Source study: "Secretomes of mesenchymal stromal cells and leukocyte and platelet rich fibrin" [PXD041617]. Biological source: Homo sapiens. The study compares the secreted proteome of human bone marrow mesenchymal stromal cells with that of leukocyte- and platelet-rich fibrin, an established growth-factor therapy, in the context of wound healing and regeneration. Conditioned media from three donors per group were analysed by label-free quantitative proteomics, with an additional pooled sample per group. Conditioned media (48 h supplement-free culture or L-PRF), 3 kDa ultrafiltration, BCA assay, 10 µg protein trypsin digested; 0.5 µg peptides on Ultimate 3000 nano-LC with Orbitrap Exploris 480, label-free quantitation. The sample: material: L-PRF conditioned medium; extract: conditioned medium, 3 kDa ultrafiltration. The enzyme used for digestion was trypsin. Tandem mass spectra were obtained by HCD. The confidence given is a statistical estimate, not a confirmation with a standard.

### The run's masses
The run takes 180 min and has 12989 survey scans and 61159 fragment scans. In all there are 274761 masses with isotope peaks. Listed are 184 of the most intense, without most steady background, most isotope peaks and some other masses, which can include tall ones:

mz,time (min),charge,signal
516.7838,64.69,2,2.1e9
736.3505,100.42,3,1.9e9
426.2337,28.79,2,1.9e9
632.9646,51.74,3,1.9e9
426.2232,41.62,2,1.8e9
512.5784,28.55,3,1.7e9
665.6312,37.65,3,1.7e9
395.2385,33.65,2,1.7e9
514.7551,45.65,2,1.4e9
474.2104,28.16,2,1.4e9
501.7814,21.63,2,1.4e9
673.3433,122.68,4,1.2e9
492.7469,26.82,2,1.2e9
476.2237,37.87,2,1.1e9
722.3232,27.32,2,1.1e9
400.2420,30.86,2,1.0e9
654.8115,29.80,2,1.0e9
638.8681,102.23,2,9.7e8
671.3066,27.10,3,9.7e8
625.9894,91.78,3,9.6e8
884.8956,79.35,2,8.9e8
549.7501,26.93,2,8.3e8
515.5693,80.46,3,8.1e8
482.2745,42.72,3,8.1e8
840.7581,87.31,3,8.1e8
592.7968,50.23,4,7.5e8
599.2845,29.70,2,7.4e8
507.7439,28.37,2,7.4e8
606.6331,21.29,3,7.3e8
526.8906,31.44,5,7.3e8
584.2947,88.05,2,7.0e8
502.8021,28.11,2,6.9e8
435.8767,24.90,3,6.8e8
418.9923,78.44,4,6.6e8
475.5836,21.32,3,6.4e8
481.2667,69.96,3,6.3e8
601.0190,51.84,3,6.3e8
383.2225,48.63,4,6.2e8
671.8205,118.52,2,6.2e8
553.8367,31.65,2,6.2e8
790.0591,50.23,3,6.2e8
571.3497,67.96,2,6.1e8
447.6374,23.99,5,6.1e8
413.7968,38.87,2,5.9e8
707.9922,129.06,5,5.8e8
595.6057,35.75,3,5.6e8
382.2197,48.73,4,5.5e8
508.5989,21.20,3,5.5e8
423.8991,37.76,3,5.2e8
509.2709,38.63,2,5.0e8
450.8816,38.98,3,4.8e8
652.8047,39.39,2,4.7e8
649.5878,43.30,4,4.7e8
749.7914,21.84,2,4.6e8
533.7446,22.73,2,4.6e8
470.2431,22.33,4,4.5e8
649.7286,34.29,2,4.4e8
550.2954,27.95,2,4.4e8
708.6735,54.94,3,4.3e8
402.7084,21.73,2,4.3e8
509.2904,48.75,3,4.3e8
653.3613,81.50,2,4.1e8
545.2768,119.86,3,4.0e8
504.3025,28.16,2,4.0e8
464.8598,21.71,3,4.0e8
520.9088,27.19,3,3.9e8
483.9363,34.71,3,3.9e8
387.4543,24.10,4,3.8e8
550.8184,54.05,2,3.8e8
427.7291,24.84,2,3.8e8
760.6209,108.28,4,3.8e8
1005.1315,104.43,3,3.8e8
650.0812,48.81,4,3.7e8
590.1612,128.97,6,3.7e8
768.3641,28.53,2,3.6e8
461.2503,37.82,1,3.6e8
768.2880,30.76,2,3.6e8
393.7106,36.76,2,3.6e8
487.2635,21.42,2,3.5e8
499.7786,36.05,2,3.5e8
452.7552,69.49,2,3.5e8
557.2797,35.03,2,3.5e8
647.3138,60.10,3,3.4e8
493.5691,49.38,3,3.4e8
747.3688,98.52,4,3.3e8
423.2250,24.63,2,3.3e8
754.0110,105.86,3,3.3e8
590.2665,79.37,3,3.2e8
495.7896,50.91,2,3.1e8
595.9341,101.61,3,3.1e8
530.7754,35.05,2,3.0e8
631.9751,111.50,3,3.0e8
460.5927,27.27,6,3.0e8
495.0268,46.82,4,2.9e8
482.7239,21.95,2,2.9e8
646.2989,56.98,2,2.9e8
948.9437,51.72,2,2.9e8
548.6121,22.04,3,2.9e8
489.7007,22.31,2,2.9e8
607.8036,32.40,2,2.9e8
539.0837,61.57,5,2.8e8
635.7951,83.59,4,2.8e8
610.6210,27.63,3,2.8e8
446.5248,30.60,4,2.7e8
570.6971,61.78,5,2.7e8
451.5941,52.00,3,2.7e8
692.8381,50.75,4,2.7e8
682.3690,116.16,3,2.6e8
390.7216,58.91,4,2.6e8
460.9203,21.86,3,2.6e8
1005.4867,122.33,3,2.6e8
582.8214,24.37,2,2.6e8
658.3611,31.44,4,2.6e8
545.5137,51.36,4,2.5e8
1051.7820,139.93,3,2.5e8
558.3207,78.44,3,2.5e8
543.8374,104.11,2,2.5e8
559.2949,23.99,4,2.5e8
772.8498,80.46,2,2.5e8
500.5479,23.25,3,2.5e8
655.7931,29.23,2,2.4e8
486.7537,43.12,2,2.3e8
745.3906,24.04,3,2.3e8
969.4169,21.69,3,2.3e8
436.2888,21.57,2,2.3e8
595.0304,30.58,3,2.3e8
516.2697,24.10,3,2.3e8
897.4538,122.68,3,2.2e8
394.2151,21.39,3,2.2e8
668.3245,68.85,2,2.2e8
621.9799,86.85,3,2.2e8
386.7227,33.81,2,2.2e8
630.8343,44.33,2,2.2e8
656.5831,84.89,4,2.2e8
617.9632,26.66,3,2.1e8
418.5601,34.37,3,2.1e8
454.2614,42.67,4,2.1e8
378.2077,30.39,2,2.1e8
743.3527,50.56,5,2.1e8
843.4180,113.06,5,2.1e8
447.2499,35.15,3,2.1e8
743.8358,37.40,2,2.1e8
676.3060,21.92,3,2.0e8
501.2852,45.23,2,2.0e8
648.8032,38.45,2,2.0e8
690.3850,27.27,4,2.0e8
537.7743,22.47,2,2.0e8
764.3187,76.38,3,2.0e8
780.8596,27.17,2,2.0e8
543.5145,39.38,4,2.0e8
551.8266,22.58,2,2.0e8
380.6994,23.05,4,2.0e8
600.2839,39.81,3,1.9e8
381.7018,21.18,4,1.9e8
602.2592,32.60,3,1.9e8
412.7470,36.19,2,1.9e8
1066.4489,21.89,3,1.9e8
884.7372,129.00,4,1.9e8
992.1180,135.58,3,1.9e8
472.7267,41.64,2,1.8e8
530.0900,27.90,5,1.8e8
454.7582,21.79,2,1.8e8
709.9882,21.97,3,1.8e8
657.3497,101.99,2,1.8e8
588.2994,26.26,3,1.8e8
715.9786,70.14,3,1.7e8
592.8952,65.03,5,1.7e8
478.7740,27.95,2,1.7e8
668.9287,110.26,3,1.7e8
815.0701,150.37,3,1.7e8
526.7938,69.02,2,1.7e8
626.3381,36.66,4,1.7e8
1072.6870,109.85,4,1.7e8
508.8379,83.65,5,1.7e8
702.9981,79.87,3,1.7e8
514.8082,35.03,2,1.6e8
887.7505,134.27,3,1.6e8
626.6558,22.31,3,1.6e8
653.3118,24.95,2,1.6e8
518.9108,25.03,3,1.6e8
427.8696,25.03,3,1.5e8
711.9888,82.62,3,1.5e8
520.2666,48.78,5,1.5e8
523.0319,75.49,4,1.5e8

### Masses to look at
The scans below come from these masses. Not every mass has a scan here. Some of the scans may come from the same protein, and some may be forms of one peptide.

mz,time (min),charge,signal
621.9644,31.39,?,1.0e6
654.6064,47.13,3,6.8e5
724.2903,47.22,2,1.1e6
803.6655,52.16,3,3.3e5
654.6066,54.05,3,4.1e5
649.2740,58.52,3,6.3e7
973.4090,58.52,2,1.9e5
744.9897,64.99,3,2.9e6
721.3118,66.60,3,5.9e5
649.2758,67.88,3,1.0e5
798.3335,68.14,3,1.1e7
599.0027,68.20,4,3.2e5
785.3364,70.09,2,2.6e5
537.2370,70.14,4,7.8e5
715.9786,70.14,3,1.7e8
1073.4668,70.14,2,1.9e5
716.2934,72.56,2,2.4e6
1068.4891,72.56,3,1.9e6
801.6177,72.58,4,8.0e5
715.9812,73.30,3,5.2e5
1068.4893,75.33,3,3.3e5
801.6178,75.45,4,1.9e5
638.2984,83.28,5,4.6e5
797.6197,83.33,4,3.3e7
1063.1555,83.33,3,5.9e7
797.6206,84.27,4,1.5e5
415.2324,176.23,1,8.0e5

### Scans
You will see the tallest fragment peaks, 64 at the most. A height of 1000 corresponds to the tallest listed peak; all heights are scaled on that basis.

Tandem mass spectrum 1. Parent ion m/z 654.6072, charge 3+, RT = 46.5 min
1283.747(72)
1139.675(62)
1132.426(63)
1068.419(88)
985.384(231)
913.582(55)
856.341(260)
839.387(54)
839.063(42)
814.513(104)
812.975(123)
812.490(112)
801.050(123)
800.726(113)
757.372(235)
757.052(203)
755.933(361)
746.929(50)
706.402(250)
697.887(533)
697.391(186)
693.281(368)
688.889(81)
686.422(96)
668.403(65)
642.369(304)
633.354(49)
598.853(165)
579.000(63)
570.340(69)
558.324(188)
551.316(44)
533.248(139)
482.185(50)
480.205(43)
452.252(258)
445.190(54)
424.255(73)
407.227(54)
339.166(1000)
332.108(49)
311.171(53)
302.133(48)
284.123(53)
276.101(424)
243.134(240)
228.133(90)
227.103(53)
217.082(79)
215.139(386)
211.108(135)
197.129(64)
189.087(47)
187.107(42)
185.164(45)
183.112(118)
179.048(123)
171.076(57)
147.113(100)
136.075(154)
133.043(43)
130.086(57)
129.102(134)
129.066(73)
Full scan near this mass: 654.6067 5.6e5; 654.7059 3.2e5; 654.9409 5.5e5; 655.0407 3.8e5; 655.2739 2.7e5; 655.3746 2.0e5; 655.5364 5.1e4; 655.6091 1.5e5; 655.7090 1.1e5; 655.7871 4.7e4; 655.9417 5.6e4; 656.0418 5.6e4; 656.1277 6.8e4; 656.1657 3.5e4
Best candidate: LESDVSAQM[Oxidation]EYC[Carbamidomethyl]RTPC[Carbamidomethyl] - 99%
Peak assignments: 133.043 = imm. C(cam), 136.075 = imm. Y, 179.048 = y1, 215.139 = a2, 243.134 = b2, 276.101 = y2, 284.123 = int(SDV-18), 302.133 = int(SDV), 332.108 = int(ESD), 445.190 = b4, 480.205 = int(YC[Carbamidomethyl]R), 533.248 = y4, 693.281 = y5, 856.341 = y6, 985.384 = y7, 1068.419 = y8-64, 1132.426 = y8

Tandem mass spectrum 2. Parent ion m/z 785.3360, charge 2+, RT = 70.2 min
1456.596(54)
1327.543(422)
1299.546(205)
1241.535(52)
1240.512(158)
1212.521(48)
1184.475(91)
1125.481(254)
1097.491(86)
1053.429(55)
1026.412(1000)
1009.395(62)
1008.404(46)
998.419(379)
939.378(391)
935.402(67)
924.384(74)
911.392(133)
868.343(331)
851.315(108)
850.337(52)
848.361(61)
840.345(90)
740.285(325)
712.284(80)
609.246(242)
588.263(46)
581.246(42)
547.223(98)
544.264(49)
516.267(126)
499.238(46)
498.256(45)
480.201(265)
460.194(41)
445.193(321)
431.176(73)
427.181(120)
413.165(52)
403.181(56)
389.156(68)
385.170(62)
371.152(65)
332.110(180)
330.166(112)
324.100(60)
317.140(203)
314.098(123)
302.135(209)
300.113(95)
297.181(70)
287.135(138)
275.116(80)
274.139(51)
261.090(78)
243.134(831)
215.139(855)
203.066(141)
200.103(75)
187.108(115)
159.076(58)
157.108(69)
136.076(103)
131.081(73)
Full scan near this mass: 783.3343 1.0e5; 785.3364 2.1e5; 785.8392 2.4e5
Best candidate: none found

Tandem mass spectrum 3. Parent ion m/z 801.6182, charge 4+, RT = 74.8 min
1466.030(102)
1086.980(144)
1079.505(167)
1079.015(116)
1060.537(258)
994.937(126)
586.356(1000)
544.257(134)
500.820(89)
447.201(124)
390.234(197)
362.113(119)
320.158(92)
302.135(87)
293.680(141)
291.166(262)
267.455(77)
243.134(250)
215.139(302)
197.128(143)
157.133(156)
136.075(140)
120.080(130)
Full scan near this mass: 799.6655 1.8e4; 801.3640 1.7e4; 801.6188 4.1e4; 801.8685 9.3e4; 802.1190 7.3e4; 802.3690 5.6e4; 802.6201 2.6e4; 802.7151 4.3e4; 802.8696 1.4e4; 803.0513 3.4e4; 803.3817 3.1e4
Best candidate: LESDVSAQM[Oxidation]EYC[Carbamidomethyl]RTPC[Carbamidomethyl]TVSC[Carbamidomethyl]NIPVVSGK - 60%
Peak assignments: 136.075 = imm. Y, 197.128 = int(PV), 215.139 = a2, 243.134 = b2, 291.166 = y3, 293.680 = y6^2+, 302.135 = int(SDV), 362.113 = int(SC[Carbamidomethyl]N), 390.234 = y4, 544.257 = b5, 586.356 = y6, 1060.537 = y10

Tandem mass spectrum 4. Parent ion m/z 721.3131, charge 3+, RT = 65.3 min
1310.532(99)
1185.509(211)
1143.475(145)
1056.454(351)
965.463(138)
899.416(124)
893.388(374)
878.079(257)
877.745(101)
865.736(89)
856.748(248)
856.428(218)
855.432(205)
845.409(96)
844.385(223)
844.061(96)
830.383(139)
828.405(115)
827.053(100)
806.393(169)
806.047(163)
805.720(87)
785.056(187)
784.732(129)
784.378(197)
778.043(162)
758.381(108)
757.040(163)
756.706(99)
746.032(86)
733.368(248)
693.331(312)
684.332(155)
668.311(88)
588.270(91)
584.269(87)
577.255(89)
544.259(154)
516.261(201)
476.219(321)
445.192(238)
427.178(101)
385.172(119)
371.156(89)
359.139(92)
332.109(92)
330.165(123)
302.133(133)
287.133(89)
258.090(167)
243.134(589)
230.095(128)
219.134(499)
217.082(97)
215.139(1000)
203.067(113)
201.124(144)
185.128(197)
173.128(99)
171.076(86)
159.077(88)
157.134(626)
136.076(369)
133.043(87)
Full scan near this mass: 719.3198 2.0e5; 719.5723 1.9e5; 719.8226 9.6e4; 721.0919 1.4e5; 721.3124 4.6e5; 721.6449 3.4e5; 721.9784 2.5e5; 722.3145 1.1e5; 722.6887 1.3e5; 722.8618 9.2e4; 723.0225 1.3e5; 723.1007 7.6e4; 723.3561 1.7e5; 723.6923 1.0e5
Against scan 1, the neutral mass is about 200.12 Da heavier. Recurring here: that scan's b2 and b4. Moved by the same mass: scan 1's y2 to 476.219 (y4 here), y4 to 733.368 (y6 here), y5 to 893.388 (y7 here), y6 to 1056.454 (y8 here), y7 to 1185.509 (y9 here).
Best candidate: LESDVSAQM[Oxidation]EYC[Carbamidomethyl]RTPC[Carbamidomethyl]TV - 99%
Peak assignments: 133.043 = imm. C(cam), 136.076 = imm. Y, 159.077 = int(SA), 201.124 = y2-18, 203.067 = int(SD), 215.139 = a2, 217.082 = int(ES), 219.134 = y2, 230.095 = int(PC[Carbamidomethyl]-28), 243.134 = b2, 258.090 = int(PC[Carbamidomethyl]), 287.133 = int(SAQ), 302.133 = int(SDV), 330.165 = b3, 332.109 = int(ESD), 359.139 = int(TPC[Carbamidomethyl]), 427.178 = b4-18, 445.192 = b4, 476.219 = y4, 544.259 = b5, 577.255 = y5, 684.332 = b7-18, 733.368 = y6, 830.383 = b8, 893.388 = y7, 1056.454 = y8, 1185.509 = y9

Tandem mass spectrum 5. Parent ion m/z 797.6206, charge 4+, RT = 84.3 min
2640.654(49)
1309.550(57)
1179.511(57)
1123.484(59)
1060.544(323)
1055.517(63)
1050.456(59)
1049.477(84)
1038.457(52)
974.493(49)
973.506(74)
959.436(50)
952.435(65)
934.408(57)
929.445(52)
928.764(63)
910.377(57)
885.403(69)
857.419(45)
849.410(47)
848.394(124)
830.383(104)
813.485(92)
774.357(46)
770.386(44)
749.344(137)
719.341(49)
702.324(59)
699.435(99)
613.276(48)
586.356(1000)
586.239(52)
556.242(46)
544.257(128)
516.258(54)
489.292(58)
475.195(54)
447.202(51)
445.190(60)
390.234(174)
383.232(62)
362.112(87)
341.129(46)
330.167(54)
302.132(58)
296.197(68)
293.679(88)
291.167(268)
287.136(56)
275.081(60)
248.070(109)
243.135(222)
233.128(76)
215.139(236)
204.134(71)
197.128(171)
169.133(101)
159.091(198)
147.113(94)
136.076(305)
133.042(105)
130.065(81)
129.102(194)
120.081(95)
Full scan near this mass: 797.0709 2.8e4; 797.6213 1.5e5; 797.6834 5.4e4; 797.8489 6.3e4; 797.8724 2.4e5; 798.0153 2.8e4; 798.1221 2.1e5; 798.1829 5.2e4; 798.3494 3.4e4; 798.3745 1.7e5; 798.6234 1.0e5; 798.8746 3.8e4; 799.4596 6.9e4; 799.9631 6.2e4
Against scan 4, this peptide measures about 1025.54 Da heavier. The peaks in common include that scan's b2, b3, b4, b5 and b8.
Best candidate: LESDVSAQMEYC[Carbamidomethyl]RTPC[Carbamidomethyl]TVSC[Carbamidomethyl]NIPVVSGK - 99%
Peak assignments: 129.102 = y1-18, 133.042 = imm. C(cam), 136.076 = imm. Y, 147.113 = y1, 169.133 = int(PV-28), 197.128 = int(PV), 204.134 = y2, 215.139 = a2, 243.135 = b2, 248.070 = int(SC[Carbamidomethyl]), 275.081 = int(C[Carbamidomethyl]N), 287.136 = int(SAQ), 291.167 = y3, 293.679 = y6^2+, 296.197 = int(PVV), 302.132 = int(SDV), 330.167 = b3, 362.112 = int(SC[Carbamidomethyl]N), 390.234 = y4, 445.190 = b4, 475.195 = int(SC[Carbamidomethyl]NI), 544.257 = b5, 586.356 = y6, 613.276 = b6-18, 699.435 = y7, 702.324 = b7, 813.485 = y8, 830.383 = b8, 959.436 = y17-17^2+, 973.506 = y9, 1049.477 = y18^2+, 1060.544 = y10

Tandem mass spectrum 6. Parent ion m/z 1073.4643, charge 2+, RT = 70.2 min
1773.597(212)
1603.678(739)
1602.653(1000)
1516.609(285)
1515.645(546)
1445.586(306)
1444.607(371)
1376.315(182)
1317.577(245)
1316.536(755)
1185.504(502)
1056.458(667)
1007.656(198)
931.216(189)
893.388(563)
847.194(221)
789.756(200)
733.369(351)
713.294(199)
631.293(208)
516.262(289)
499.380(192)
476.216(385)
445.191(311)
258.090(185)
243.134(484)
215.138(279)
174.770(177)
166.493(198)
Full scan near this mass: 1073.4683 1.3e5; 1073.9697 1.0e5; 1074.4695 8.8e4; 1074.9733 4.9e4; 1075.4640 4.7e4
Relative to scan 4, this peptide measures about 16.00 Da lighter. The peaks in common include scan 4's b2, b4, y4, y6, y7, y8 and y9.
Best candidate: LESDVSAQMEYC[Carbamidomethyl]RTPC[Carbamidomethyl]TV - 99%
Peak assignments: 215.138 = a2, 243.134 = b2, 258.090 = int(PC[Carbamidomethyl]), 445.191 = b4, 476.216 = y4, 631.293 = b6, 733.369 = y6, 893.388 = y7, 1056.458 = y8, 1185.504 = y9, 1316.536 = y10, 1444.607 = y11, 1515.645 = y12, 1602.653 = y13

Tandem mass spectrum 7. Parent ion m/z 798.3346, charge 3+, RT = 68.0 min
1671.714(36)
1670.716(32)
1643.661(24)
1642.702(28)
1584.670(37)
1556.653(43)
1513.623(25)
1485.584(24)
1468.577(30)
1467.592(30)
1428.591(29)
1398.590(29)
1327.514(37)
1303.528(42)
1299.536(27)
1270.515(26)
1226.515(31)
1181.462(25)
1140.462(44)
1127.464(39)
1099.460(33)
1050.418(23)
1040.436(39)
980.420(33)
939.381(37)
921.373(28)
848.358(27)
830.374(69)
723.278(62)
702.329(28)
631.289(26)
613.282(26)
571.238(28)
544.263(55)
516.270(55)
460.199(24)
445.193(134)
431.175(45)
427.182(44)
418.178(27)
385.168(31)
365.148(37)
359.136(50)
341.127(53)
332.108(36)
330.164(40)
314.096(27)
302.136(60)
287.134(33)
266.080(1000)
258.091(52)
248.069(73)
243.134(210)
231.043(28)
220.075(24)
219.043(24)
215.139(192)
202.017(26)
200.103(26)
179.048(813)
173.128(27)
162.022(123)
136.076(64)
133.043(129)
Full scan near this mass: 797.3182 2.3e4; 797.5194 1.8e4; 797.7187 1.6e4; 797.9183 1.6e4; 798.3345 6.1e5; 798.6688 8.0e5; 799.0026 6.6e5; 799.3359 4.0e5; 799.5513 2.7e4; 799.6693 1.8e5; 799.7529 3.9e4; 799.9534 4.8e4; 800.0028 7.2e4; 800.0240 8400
Relative to scan 6, the neutral mass is about 247.07 Da heavier. Shared peaks include that scan's b2, b4 and b6. Moved by the same mass: scan 6's y4 to 723.278 (y6 here), y6 to 980.420 (y8 here), y7 to 1140.462 (y9 here), y8 to 1303.528 (y10 here).
Best candidate: LESDVSAQMEYC[Carbamidomethyl]RTPC[Carbamidomethyl]TVSC[Carbamidomethyl] - 99%
Peak assignments: 133.043 = imm. C(cam), 136.076 = imm. Y, 179.048 = y1, 200.103 = int(AQ), 215.139 = a2, 243.134 = b2, 248.069 = y2-18, 258.091 = int(PC[Carbamidomethyl]), 266.080 = y2, 287.134 = int(SAQ), 302.136 = int(SDV), 314.096 = int(ESD-18), 330.164 = b3, 332.108 = int(ESD), 341.127 = int(TPC[Carbamidomethyl]-18), 359.136 = int(TPC[Carbamidomethyl]), 365.148 = y3, 418.178 = int(SAQM), 427.182 = b4-18, 431.175 = int(ESDV), 445.193 = b4, 544.263 = b5, 613.282 = b6-18, 631.289 = b6, 702.329 = b7, 723.278 = y6, 980.420 = y8, 1099.460 = b19-17^2+, 1140.462 = y9, 1303.528 = y10, 1670.716 = b14, 1671.714 = b14 M+1

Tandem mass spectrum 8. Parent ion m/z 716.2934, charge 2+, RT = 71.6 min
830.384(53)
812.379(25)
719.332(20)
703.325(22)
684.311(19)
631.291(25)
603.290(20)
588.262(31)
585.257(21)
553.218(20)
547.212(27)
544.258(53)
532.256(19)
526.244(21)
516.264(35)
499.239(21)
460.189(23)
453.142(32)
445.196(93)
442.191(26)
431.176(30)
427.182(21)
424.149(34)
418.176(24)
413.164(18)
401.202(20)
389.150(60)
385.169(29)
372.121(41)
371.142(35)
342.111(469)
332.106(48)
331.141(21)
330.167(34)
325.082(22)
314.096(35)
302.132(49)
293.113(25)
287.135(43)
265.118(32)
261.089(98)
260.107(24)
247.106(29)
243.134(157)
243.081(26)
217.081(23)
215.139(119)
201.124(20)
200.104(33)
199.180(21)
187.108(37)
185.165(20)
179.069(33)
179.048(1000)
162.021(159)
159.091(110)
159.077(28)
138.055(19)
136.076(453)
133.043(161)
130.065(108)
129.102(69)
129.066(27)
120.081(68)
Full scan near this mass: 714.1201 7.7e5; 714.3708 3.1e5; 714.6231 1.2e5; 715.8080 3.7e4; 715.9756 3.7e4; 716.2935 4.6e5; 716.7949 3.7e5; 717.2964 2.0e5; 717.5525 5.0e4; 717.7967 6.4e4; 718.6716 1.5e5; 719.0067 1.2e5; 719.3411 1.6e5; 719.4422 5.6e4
Against scan 6, the neutral mass is about 714.34 Da lighter. The peaks in common include that scan's b2, b4 and b6. Shifted by that mass: scan 6's y7 to 179.048 (y1 here), y8 to 342.111 (y2 here).
Best candidate: LESDVSAQMEYC[Carbamidomethyl] - 99%
Peak assignments: 133.043 = imm. C(cam), 136.076 = imm. Y, 159.077 = int(SA), 179.048 = y1, 187.108 = int(VS), 200.104 = int(AQ), 215.139 = a2, 217.081 = int(ES), 243.081 = int(ME-18), 243.134 = b2, 260.107 = int(QM), 261.089 = int(ME), 265.118 = int(EY-28), 287.135 = int(SAQ), 293.113 = int(EY), 302.132 = int(SDV), 314.096 = int(ESD-18), 330.167 = b3, 331.141 = int(AQM), 332.106 = int(ESD), 342.111 = y2, 389.150 = int(QME), 418.176 = int(SAQM), 427.182 = b4-18, 431.176 = int(ESDV), 445.196 = b4, 453.142 = y3-18, 460.189 = int(AQME), 516.264 = a5, 526.244 = b5-18, 544.258 = b5, 631.291 = b6, 684.311 = b7-18, 812.379 = b8-18, 830.384 = b8

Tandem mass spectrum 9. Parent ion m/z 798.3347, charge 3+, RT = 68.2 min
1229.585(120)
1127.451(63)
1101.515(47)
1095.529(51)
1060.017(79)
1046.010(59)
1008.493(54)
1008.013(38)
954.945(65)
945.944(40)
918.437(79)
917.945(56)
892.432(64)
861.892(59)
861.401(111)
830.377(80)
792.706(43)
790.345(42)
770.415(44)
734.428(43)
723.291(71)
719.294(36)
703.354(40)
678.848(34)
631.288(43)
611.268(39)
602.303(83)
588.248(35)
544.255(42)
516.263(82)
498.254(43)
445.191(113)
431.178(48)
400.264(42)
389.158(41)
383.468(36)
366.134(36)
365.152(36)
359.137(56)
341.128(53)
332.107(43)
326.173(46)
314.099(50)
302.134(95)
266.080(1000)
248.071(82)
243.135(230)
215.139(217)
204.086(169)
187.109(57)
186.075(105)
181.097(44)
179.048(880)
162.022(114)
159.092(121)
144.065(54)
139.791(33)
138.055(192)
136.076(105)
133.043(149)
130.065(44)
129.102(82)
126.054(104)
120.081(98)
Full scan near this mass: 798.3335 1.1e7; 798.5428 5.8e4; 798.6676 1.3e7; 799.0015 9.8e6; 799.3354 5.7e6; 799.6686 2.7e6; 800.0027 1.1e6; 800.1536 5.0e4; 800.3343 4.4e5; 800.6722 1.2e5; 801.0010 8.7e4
The same precursor as scan 7 and at about the same time. Recurring here: that scan's b2, b4, b5, b6, y1, y2, y3 and y6.
Best candidate: LESDVSAQMEYC[Carbamidomethyl]RTPC[Carbamidomethyl]TVSC[Carbamidomethyl] - 90%
Peak assignments: 133.043 = imm. C(cam), 136.076 = imm. Y, 179.048 = y1, 187.109 = int(VS), 215.139 = a2, 243.135 = b2, 248.071 = y2-18, 266.080 = y2, 302.134 = int(SDV), 314.099 = int(ESD-18), 332.107 = int(ESD), 341.128 = int(TPC[Carbamidomethyl]-18), 359.137 = int(TPC[Carbamidomethyl]), 365.152 = y3, 431.178 = int(ESDV), 445.191 = b4, 516.263 = a5, 544.255 = b5, 631.288 = b6, 723.291 = y6, 830.377 = b8

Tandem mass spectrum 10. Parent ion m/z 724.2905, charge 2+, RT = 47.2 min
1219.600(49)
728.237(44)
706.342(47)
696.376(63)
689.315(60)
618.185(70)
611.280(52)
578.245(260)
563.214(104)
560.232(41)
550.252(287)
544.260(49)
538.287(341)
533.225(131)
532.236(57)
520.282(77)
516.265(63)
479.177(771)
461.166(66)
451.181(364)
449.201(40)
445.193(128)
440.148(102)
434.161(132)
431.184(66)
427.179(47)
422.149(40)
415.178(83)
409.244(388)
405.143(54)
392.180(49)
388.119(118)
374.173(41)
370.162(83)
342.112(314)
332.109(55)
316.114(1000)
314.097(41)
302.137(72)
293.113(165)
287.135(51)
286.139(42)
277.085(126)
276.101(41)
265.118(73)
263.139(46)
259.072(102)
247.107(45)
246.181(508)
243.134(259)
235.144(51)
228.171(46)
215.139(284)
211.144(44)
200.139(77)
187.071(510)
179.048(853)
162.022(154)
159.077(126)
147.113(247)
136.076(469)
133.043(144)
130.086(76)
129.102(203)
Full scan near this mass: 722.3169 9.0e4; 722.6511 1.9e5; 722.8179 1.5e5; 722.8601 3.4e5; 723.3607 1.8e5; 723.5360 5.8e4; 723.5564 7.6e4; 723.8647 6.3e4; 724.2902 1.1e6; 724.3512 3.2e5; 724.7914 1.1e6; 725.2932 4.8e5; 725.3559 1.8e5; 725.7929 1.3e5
Compared with scan 8, the neutral mass is about 15.99 Da heavier. The peaks in common include scan 8's b2, b4, b5, y1 and y2.
Best candidate: LESDVSAQM[Oxidation]EYC[Carbamidomethyl] - 99%
Peak assignments: 133.043 = imm. C(cam), 136.076 = imm. Y, 179.048 = y1, 215.139 = a2, 243.134 = b2, 287.135 = int(SAQ), 302.137 = int(SDV), 314.097 = int(ESD-18), 332.109 = int(ESD), 342.112 = y2, 405.143 = int(QM[Oxidation]E), 427.179 = b4-18, 440.148 = int(M[Oxidation]EY), 445.193 = b4, 516.265 = a5, 544.260 = b5, 618.185 = y4, 728.237 = y5-18

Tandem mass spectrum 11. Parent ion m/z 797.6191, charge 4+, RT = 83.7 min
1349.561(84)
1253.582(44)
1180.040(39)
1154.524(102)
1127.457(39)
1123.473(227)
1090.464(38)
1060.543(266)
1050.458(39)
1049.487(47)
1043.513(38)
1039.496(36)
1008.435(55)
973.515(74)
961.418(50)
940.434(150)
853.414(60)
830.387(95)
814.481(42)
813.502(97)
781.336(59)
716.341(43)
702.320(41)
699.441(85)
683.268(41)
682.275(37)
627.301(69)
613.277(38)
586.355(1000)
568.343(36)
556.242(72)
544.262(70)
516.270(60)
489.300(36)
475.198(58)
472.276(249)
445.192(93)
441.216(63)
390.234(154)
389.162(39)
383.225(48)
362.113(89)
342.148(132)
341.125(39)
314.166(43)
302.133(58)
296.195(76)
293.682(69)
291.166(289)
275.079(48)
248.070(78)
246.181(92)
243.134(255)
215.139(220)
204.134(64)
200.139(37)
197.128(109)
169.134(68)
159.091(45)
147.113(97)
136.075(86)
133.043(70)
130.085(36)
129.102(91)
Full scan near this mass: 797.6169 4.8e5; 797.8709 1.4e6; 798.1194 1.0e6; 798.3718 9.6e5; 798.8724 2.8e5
Same precursor as scan 5. Recurring here: that scan's y3, y4, y6, y6^2+, y7, y9, y10 and y18^2+.
Best candidate: LESDVSAQMEYC[Carbamidomethyl]RTPC[Carbamidomethyl]TVSC[Carbamidomethyl]NIPVVSGK - 99%
Peak assignments: 129.102 = y1-18, 130.085 = y1-17, 133.043 = imm. C(cam), 136.075 = imm. Y, 147.113 = y1, 169.134 = int(PV-28), 197.128 = int(PV), 204.134 = y2, 215.139 = a2, 243.134 = b2, 248.070 = int(SC[Carbamidomethyl]), 275.079 = int(C[Carbamidomethyl]N), 291.166 = y3, 293.682 = y6^2+, 296.195 = int(PVV), 302.133 = int(SDV), 362.113 = int(SC[Carbamidomethyl]N), 383.225 = int(PVVS), 390.234 = y4, 445.192 = b4, 472.276 = y5-17, 475.198 = int(SC[Carbamidomethyl]NI), 489.300 = y5, 544.262 = b5, 568.343 = y6-18, 586.355 = y6, 613.277 = b6-18, 699.441 = y7, 702.320 = b7, 830.387 = b8, 961.418 = b9, 973.515 = y9, 1043.513 = y10-17, 1049.487 = y18^2+, 1060.543 = y10, 1090.464 = b10

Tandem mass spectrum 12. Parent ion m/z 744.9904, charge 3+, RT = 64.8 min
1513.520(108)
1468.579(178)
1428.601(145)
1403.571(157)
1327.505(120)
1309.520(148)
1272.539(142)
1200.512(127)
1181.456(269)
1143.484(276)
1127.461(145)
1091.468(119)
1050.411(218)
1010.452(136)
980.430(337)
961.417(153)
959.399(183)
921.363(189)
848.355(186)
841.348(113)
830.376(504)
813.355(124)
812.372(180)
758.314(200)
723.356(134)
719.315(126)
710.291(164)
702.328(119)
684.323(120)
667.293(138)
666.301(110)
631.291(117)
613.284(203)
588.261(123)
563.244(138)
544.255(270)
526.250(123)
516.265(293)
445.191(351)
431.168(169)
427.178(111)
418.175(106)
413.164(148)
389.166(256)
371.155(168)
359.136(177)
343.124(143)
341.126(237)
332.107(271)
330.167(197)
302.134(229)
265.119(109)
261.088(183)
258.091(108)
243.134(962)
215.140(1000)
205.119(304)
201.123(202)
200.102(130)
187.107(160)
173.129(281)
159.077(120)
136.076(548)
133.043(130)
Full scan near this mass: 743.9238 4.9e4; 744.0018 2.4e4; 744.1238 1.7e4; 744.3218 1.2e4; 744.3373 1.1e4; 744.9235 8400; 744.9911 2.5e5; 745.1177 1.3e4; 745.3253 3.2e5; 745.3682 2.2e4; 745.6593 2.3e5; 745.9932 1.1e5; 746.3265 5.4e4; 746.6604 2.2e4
Against scan 6, this peptide measures about 87.04 Da heavier. Shared peaks include scan 6's b2, b4 and b6. Moved by the same mass: that scan's y4 to 563.244 (y5 here), y7 to 980.430 (y8 here), y8 to 1143.484 (y9 here), y9 to 1272.539 (y10 here), y10 to 1403.571 (y11 here).
Best candidate: LESDVSAQMEYC[Carbamidomethyl]RTPC[Carbamidomethyl]TVS - 99%
Peak assignments: 133.043 = imm. C(cam), 136.076 = imm. Y, 159.077 = int(SA), 173.129 = int(TV-28), 187.107 = y2-18, 200.102 = int(AQ), 201.123 = int(TV), 205.119 = y2, 215.140 = a2, 243.134 = b2, 258.091 = int(PC[Carbamidomethyl]), 261.088 = int(ME), 302.134 = int(SDV), 330.167 = b3, 332.107 = int(ESD), 341.126 = int(TPC[Carbamidomethyl]-18), 359.136 = int(TPC[Carbamidomethyl]), 389.166 = int(SDVS), 418.175 = int(SAQM), 427.178 = b4-18, 445.191 = b4, 516.265 = a5, 526.250 = b5-18, 544.255 = b5, 563.244 = y5, 613.284 = b6-18, 631.291 = b6, 684.323 = b7-18, 702.328 = b7, 812.372 = b8-18, 813.355 = b8-17, 830.376 = b8, 961.417 = b9, 980.430 = y8, 1143.484 = y9, 1272.539 = y10, 1403.571 = y11

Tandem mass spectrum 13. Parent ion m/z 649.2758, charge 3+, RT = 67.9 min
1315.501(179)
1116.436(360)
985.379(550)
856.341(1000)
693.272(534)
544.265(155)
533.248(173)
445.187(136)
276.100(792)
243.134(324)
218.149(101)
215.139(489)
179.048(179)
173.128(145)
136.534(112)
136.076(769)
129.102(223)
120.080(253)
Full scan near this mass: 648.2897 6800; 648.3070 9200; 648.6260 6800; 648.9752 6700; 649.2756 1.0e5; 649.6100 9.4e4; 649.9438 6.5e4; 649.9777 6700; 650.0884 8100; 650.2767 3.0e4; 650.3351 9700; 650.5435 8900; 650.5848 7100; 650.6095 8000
Against scan 1, the neutral mass is about 15.99 Da lighter. Shared peaks include scan 1's b2, b4, y1, y2, y4, y5, y6 and y7. Shifted by that mass: that scan's y8 to 1116.436.
Best candidate: LESDVSAQMEYC[Carbamidomethyl]RTPC[Carbamidomethyl] - 99%
Peak assignments: 136.076 = imm. Y, 179.048 = y1, 215.139 = a2, 243.134 = b2, 276.100 = y2, 445.187 = b4, 533.248 = y4, 544.265 = b5, 693.272 = y5, 856.341 = y6, 985.379 = y7, 1116.436 = y8, 1315.501 = y10

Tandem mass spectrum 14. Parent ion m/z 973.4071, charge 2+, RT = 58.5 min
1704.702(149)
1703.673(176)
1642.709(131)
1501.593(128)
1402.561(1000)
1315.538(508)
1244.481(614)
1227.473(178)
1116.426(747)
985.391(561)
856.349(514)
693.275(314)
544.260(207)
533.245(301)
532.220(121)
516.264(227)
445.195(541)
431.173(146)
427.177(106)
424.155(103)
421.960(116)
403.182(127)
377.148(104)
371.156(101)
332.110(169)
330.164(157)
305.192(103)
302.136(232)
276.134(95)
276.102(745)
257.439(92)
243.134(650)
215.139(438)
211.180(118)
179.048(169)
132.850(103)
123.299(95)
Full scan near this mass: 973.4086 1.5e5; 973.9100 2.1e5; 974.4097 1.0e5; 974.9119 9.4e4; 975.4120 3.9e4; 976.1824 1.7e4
The same neutral mass as scan 13, in a different charge state, but 9 min earlier. Shared peaks include that scan's b5, y1, y2, y4, y5, y6, y7 and y8.
Best candidate: LESDVSAQMEYC[Carbamidomethyl]RTPC[Carbamidomethyl] - 99%
Peak assignments: 179.048 = y1, 215.139 = a2, 243.134 = b2, 276.102 = y2, 302.136 = int(SDV), 330.164 = b3, 332.110 = int(ESD), 377.148 = y3, 424.155 = int(MEY), 427.177 = b4-18, 431.173 = int(ESDV), 445.195 = b4, 516.264 = a5, 533.245 = y4, 544.260 = b5, 693.275 = y5, 856.349 = y6, 985.391 = y7, 1116.426 = y8, 1227.473 = y9-17, 1244.481 = y9, 1315.538 = y10, 1402.561 = y11, 1703.673 = y14

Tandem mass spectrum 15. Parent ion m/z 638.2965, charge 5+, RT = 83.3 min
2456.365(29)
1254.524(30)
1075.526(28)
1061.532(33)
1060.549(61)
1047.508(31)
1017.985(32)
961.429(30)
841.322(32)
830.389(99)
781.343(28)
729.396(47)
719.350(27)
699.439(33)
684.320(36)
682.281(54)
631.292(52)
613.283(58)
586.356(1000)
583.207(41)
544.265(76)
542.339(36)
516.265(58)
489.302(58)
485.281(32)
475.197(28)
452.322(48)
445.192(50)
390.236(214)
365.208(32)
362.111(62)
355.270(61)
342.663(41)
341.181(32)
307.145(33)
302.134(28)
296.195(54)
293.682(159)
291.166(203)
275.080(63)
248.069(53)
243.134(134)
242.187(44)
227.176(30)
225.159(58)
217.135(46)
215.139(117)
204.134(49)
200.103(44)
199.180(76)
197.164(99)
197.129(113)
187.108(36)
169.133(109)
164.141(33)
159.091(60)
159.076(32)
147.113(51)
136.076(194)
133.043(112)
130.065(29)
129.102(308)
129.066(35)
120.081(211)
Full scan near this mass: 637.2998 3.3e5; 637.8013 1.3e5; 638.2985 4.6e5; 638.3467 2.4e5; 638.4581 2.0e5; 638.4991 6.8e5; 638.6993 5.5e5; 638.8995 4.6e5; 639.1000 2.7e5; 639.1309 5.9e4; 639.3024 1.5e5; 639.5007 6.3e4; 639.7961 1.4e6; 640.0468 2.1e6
Same neutral mass as scan 11, at another charge and at about the same time. Shared peaks include scan 11's y2, y3, y4, y5, y6, y6^2+, y7 and y10.
Best candidate: LESDVSAQMEYC[Carbamidomethyl]RTPC[Carbamidomethyl]TVSC[Carbamidomethyl]NIPVVSGK - 99%
Peak assignments: 129.102 = y1-18, 133.043 = imm. C(cam), 136.076 = imm. Y, 147.113 = y1, 159.076 = int(SA), 169.133 = int(PV-28), 187.108 = y2-17, 197.129 = int(PV), 200.103 = int(AQ), 204.134 = y2, 215.139 = a2, 243.134 = b2, 248.069 = int(SC[Carbamidomethyl]), 275.080 = int(C[Carbamidomethyl]N), 291.166 = y3, 293.682 = y6^2+, 296.195 = int(PVV), 302.134 = int(SDV), 362.111 = int(SC[Carbamidomethyl]N), 390.236 = y4, 445.192 = b4, 475.197 = int(SC[Carbamidomethyl]NI), 489.302 = y5, 516.265 = a5, 544.265 = b5, 586.356 = y6, 613.283 = b6-18, 631.292 = b6, 684.320 = b7-18, 699.439 = y7, 830.389 = b8, 961.429 = b9, 1060.549 = y10

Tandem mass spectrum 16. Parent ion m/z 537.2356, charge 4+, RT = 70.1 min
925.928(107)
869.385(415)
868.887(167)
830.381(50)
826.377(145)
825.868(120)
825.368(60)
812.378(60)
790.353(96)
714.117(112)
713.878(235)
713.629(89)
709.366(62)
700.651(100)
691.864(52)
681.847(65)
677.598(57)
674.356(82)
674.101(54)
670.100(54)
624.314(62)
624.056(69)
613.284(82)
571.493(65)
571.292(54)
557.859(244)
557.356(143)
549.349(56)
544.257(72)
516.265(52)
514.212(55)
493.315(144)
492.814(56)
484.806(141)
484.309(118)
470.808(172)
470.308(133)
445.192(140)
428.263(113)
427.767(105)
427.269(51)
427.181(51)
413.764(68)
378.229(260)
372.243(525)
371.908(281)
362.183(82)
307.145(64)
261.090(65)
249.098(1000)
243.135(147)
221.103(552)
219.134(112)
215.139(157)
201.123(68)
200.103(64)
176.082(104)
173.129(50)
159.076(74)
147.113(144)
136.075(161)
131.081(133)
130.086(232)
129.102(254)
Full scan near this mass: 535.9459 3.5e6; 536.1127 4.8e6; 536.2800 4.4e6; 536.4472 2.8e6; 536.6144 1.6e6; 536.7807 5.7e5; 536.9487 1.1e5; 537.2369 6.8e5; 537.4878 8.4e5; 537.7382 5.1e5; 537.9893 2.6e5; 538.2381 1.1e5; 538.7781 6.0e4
Compared with scan 4, the neutral mass is about 16.00 Da lighter. The peaks in common include scan 4's b2, b4, b5, b8 and y2.
Best candidate: LESDVSAQMEYC[Carbamidomethyl]RTPC[Carbamidomethyl]TV - 85%
Peak assignments: 136.075 = imm. Y, 201.123 = y2-18, 215.139 = a2, 219.134 = y2, 243.135 = b2, 427.181 = b4-18, 445.192 = b4, 516.265 = a5, 544.257 = b5, 613.284 = b6-18, 812.378 = b8-18, 830.381 = b8

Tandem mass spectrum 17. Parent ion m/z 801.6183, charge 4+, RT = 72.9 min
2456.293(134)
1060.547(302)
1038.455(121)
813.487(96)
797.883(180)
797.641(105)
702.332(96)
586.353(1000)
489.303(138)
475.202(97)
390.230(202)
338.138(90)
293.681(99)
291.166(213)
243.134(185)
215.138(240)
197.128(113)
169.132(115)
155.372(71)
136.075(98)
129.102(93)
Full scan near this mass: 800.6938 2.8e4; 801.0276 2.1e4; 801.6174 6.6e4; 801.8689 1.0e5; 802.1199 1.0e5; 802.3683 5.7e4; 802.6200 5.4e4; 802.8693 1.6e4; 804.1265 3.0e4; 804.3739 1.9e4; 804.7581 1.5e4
Against scan 5, this peptide measures about 15.99 Da heavier. The peaks in common include scan 5's b2, b7, y3, y4, y6, y6^2+, y8 and y10.
Best candidate: LESDVSAQM[Oxidation]EYC[Carbamidomethyl]RTPC[Carbamidomethyl]TVSC[Carbamidomethyl]NIPVVSGK - 90%
Peak assignments: 129.102 = y1-18, 136.075 = imm. Y, 197.128 = int(PV), 215.138 = a2, 243.134 = b2, 291.166 = y3, 293.681 = y6^2+, 390.230 = y4, 489.303 = y5, 586.353 = y6, 702.332 = b7, 813.487 = y8, 1060.547 = y10

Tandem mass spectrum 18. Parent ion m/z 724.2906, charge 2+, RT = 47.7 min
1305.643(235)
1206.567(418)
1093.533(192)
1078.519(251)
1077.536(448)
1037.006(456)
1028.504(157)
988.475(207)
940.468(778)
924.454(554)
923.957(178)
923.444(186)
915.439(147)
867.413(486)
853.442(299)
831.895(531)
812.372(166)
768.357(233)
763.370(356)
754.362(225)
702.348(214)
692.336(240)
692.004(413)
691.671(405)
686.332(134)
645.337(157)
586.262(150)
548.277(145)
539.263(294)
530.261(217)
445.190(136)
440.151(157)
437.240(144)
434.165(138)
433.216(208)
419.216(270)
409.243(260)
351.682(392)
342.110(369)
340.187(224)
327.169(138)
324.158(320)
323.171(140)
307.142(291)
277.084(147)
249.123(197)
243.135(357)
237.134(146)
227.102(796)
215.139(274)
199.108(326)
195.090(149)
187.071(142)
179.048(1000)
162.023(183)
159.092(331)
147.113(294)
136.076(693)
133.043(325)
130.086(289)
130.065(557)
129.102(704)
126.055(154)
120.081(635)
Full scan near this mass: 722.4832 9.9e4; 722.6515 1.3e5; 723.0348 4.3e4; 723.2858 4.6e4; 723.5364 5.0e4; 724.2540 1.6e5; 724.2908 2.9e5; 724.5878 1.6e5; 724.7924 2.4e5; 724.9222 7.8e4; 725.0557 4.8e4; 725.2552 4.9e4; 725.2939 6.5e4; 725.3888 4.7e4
The same precursor as scan 10. The peaks in common include scan 10's b2, b4, y1 and y2.
Best candidate: LESDVSAQM[Oxidation]EYC[Carbamidomethyl] - 75%
Peak assignments: 133.043 = imm. C(cam), 136.076 = imm. Y, 179.048 = y1, 215.139 = a2, 243.135 = b2, 342.110 = y2, 445.190 = b4, 812.372 = b8-18

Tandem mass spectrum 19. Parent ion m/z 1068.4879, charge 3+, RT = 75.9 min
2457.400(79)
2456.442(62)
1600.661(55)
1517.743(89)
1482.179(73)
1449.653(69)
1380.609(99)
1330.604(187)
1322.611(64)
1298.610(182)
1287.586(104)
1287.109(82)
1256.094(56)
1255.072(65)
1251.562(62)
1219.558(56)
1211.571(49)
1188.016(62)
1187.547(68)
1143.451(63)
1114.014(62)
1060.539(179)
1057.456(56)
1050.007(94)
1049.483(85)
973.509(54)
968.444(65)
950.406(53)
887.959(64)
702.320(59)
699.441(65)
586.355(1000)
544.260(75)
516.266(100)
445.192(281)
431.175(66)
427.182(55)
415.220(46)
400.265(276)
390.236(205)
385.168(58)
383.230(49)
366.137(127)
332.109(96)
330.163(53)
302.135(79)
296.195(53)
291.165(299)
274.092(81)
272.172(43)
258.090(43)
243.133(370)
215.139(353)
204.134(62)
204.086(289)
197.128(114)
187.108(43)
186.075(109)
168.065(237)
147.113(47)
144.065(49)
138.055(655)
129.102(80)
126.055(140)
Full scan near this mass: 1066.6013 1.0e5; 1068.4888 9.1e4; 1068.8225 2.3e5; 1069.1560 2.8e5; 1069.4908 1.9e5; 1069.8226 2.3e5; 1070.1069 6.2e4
Same neutral mass as scan 17, in a different charge state, but 3 min later. Shared peaks include scan 17's b2, b7, y3, y4, y6 and y10.
Best candidate: LESDVSAQM[Oxidation]EYC[Carbamidomethyl]RTPC[Carbamidomethyl]TVSC[Carbamidomethyl]NIPVVSGK - 99%
Peak assignments: 129.102 = y1-18, 147.113 = y1, 187.108 = y2-17, 197.128 = int(PV), 204.134 = y2, 215.139 = a2, 243.133 = b2, 258.090 = int(PC[Carbamidomethyl]), 291.165 = y3, 296.195 = int(PVV), 302.135 = int(SDV), 330.163 = b3, 332.109 = int(ESD), 383.230 = int(PVVS), 390.236 = y4, 427.182 = b4-18, 431.175 = int(ESDV), 445.192 = b4, 516.266 = a5, 544.260 = b5, 586.355 = y6, 699.441 = y7, 702.320 = b7, 887.959 = y16^2+, 973.509 = y9, 1049.483 = y18^2+, 1060.539 = y10, 1114.014 = y19^2+, 1187.547 = y20^2+, 1219.558 = y21-64^2+, 1251.562 = y21^2+, 1330.604 = y23^2+, 1517.743 = y14

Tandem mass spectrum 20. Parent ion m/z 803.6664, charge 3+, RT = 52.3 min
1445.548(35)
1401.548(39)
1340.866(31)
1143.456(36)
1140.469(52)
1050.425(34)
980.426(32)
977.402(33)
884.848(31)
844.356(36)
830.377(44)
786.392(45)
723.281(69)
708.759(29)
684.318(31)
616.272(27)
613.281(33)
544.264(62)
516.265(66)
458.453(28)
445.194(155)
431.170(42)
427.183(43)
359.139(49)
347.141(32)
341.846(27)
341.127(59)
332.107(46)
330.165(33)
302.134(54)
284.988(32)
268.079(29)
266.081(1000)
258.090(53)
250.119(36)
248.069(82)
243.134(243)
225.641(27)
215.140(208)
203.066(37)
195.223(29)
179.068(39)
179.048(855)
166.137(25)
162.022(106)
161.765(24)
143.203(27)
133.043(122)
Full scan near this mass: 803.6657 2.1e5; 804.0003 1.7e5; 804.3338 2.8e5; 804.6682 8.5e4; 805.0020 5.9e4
Against scan 9, the neutral mass is about 16.00 Da heavier. Shared peaks include scan 9's b2, b4, b5, b8, y1, y2 and y6.
Best candidate: LESDVSAQM[Oxidation]EYC[Carbamidomethyl]RTPC[Carbamidomethyl]TVSC[Carbamidomethyl] - 99%
Peak assignments: 133.043 = imm. C(cam), 179.048 = y1, 203.066 = int(SD), 215.140 = a2, 243.134 = b2, 248.069 = y2-18, 258.090 = int(PC[Carbamidomethyl]), 266.081 = y2, 302.134 = int(SDV), 330.165 = b3, 332.107 = int(ESD), 341.127 = int(TPC[Carbamidomethyl]-18), 347.141 = y3-18, 359.139 = int(TPC[Carbamidomethyl]), 427.183 = b4-18, 445.194 = b4, 516.265 = a5, 544.264 = b5, 613.281 = b6-18, 684.318 = b7-18, 723.281 = y6, 830.377 = b8, 980.426 = y8, 1140.469 = y9

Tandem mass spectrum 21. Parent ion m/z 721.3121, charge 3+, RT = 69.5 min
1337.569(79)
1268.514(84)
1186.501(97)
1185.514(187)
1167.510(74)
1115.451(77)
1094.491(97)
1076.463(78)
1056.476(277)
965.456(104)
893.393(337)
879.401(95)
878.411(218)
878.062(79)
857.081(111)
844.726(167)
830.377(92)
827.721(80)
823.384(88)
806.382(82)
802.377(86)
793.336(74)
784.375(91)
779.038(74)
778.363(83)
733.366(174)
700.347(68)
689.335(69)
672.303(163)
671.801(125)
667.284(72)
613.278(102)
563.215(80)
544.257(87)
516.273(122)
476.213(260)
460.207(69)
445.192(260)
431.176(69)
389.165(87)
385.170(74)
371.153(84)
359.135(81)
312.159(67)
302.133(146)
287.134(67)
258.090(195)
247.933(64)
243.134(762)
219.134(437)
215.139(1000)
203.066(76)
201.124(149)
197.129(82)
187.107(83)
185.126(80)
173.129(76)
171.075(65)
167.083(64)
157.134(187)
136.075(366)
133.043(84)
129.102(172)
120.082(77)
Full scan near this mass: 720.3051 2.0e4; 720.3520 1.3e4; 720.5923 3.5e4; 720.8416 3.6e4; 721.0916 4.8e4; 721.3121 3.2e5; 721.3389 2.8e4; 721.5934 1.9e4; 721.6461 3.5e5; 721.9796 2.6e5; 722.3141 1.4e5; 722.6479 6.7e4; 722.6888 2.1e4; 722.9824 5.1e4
Same precursor as scan 4, but 4 min later. Shared peaks include scan 4's b5, b8, y2, y4, y6, y7, y8 and y9.
Best candidate: LESDVSAQM[Oxidation]EYC[Carbamidomethyl]RTPC[Carbamidomethyl]TV - 99%
Peak assignments: 133.043 = imm. C(cam), 136.075 = imm. Y, 187.107 = int(VS), 201.124 = y2-18, 203.066 = int(SD), 215.139 = a2, 219.134 = y2, 243.134 = b2, 258.090 = int(PC[Carbamidomethyl]), 287.134 = int(SAQ), 302.133 = int(SDV), 312.159 = b3-18, 389.165 = int(SDVS), 431.176 = int(ESDV), 445.192 = b4, 476.213 = y4, 544.257 = b5, 613.278 = b6-18, 733.366 = y6, 793.336 = b13^2+, 830.377 = b8, 893.393 = y7, 1056.476 = y8, 1167.510 = y9-18, 1185.514 = y9

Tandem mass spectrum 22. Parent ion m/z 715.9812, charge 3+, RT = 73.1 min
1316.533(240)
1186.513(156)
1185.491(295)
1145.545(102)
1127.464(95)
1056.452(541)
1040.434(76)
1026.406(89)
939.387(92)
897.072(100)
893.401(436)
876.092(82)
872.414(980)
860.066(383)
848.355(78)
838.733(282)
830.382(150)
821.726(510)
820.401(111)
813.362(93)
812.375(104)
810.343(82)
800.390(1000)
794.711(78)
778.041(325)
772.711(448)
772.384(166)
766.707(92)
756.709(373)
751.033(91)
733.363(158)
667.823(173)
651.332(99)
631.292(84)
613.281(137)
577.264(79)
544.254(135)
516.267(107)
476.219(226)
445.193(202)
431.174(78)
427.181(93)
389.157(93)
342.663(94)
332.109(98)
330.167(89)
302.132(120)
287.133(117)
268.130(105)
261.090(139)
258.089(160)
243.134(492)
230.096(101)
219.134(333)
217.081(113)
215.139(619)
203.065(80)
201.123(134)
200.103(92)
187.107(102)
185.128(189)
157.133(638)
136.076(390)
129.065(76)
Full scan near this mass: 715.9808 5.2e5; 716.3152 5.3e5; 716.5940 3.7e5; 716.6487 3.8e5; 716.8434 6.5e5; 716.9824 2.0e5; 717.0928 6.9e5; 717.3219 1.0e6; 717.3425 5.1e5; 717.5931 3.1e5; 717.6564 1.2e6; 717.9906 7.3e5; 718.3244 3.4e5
Same neutral mass as scan 6, in a different charge state, but 3 min later. Recurring here: scan 6's b4, b6, y4, y6, y7, y8, y9 and y10.
Best candidate: LESDVSAQMEYC[Carbamidomethyl]RTPC[Carbamidomethyl]TV - 99%
Peak assignments: 136.076 = imm. Y, 201.123 = y2-18, 215.139 = a2, 219.134 = y2, 243.134 = b2, 287.133 = int(SAQ), 302.132 = int(SDV), 330.167 = b3, 332.109 = int(ESD), 427.181 = b4-18, 431.174 = int(ESDV), 445.193 = b4, 476.219 = y4, 516.267 = a5, 544.254 = b5, 577.264 = y5, 613.281 = b6-18, 631.292 = b6, 733.363 = y6, 812.375 = b8-18, 813.362 = b8-17, 830.382 = b8, 893.401 = y7, 1056.452 = y8, 1185.491 = y9, 1316.533 = y10

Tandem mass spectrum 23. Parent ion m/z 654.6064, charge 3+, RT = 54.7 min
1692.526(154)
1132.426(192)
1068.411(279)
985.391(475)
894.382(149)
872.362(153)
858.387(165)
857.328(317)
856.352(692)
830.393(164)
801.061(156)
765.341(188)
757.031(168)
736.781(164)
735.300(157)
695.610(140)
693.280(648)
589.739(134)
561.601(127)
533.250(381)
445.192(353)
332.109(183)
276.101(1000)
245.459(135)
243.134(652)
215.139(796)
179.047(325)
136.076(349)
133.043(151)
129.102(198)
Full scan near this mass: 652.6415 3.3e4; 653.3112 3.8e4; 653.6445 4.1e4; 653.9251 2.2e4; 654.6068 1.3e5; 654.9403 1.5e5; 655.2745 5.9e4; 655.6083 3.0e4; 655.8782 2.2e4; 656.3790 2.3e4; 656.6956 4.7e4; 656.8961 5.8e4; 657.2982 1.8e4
Same precursor as scan 1, but 8 min later. Recurring here: that scan's b4, y1, y2, y4, y5, y6, y7 and y8.
Best candidate: LESDVSAQM[Oxidation]EYC[Carbamidomethyl]RTPC[Carbamidomethyl] - 99%
Peak assignments: 133.043 = imm. C(cam), 136.076 = imm. Y, 179.047 = y1, 215.139 = a2, 243.134 = b2, 276.101 = y2, 332.109 = int(ESD), 445.192 = b4, 533.250 = y4, 693.280 = y5, 830.393 = b8, 856.352 = y6, 985.391 = y7, 1132.426 = y8

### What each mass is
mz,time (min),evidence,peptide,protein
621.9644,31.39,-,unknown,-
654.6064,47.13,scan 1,LESDVSAQM[Oxidation]EYC[Carbamidomethyl]RTPC[Carbamidomethyl],FGB
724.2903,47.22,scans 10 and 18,LESDVSAQM[Oxidation]EYC[Carbamidomethyl],FGB
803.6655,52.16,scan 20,LESDVSAQM[Oxidation]EYC[Carbamidomethyl]RTPC[Carbamidomethyl]TVSC[Carbamidomethyl],FGB
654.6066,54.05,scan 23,LESDVSAQM[Oxidation]EYC[Carbamidomethyl]RTPC[Carbamidomethyl],FGB
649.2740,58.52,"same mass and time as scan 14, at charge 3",LESDVSAQMEYC[Carbamidomethyl]RTPC[Carbamidomethyl],FGB
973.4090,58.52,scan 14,LESDVSAQMEYC[Carbamidomethyl]RTPC[Carbamidomethyl],FGB
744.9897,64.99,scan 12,LESDVSAQMEYC[Carbamidomethyl]RTPC[Carbamidomethyl]TVS,FGB
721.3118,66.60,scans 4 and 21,LESDVSAQM[Oxidation]EYC[Carbamidomethyl]RTPC[Carbamidomethyl]TV,FGB
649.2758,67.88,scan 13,LESDVSAQMEYC[Carbamidomethyl]RTPC[Carbamidomethyl],FGB
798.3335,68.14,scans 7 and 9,LESDVSAQMEYC[Carbamidomethyl]RTPC[Carbamidomethyl]TVSC[Carbamidomethyl],FGB
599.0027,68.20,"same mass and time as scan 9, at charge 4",LESDVSAQMEYC[Carbamidomethyl]RTPC[Carbamidomethyl]TVSC[Carbamidomethyl],FGB
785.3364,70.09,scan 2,unknown,-
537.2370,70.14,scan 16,LESDVSAQMEYC[Carbamidomethyl]RTPC[Carbamidomethyl]TV,FGB
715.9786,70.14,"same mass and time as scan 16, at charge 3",LESDVSAQMEYC[Carbamidomethyl]RTPC[Carbamidomethyl]TV,FGB
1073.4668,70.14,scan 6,LESDVSAQMEYC[Carbamidomethyl]RTPC[Carbamidomethyl]TV,FGB
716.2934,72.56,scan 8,LESDVSAQMEYC[Carbamidomethyl],FGB
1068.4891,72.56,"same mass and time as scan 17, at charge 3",LESDVSAQM[Oxidation]EYC[Carbamidomethyl]RTPC[Carbamidomethyl]TVSC[Carbamidomethyl]NIPVVSGK,FGB
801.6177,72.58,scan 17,LESDVSAQM[Oxidation]EYC[Carbamidomethyl]RTPC[Carbamidomethyl]TVSC[Carbamidomethyl]NIPVVSGK,FGB
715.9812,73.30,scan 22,LESDVSAQMEYC[Carbamidomethyl]RTPC[Carbamidomethyl]TV,FGB
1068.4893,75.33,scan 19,LESDVSAQM[Oxidation]EYC[Carbamidomethyl]RTPC[Carbamidomethyl]TVSC[Carbamidomethyl]NIPVVSGK,FGB
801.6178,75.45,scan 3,LESDVSAQM[Oxidation]EYC[Carbamidomethyl]RTPC[Carbamidomethyl]TVSC[Carbamidomethyl]NIPVVSGK (uncertain),"FGB, if the peptide is right"
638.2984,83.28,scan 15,LESDVSAQMEYC[Carbamidomethyl]RTPC[Carbamidomethyl]TVSC[Carbamidomethyl]NIPVVSGK,FGB
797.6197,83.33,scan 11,LESDVSAQMEYC[Carbamidomethyl]RTPC[Carbamidomethyl]TVSC[Carbamidomethyl]NIPVVSGK,FGB
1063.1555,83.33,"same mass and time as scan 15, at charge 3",LESDVSAQMEYC[Carbamidomethyl]RTPC[Carbamidomethyl]TVSC[Carbamidomethyl]NIPVVSGK,FGB
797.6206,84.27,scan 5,LESDVSAQMEYC[Carbamidomethyl]RTPC[Carbamidomethyl]TVSC[Carbamidomethyl]NIPVVSGK,FGB
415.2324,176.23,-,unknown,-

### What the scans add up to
- Scans 1, 4, 5, 6, 7, 8, 9, 10, 11, 12, 13, 14, 15, 16, 17, 19, 20, 21, 22 and 23: 6 peptides of Fibrinogen beta chain (FGB, P02675). These scans cover residues 212-239 of its 491 residues. Scans 3 and 18 may belong here too.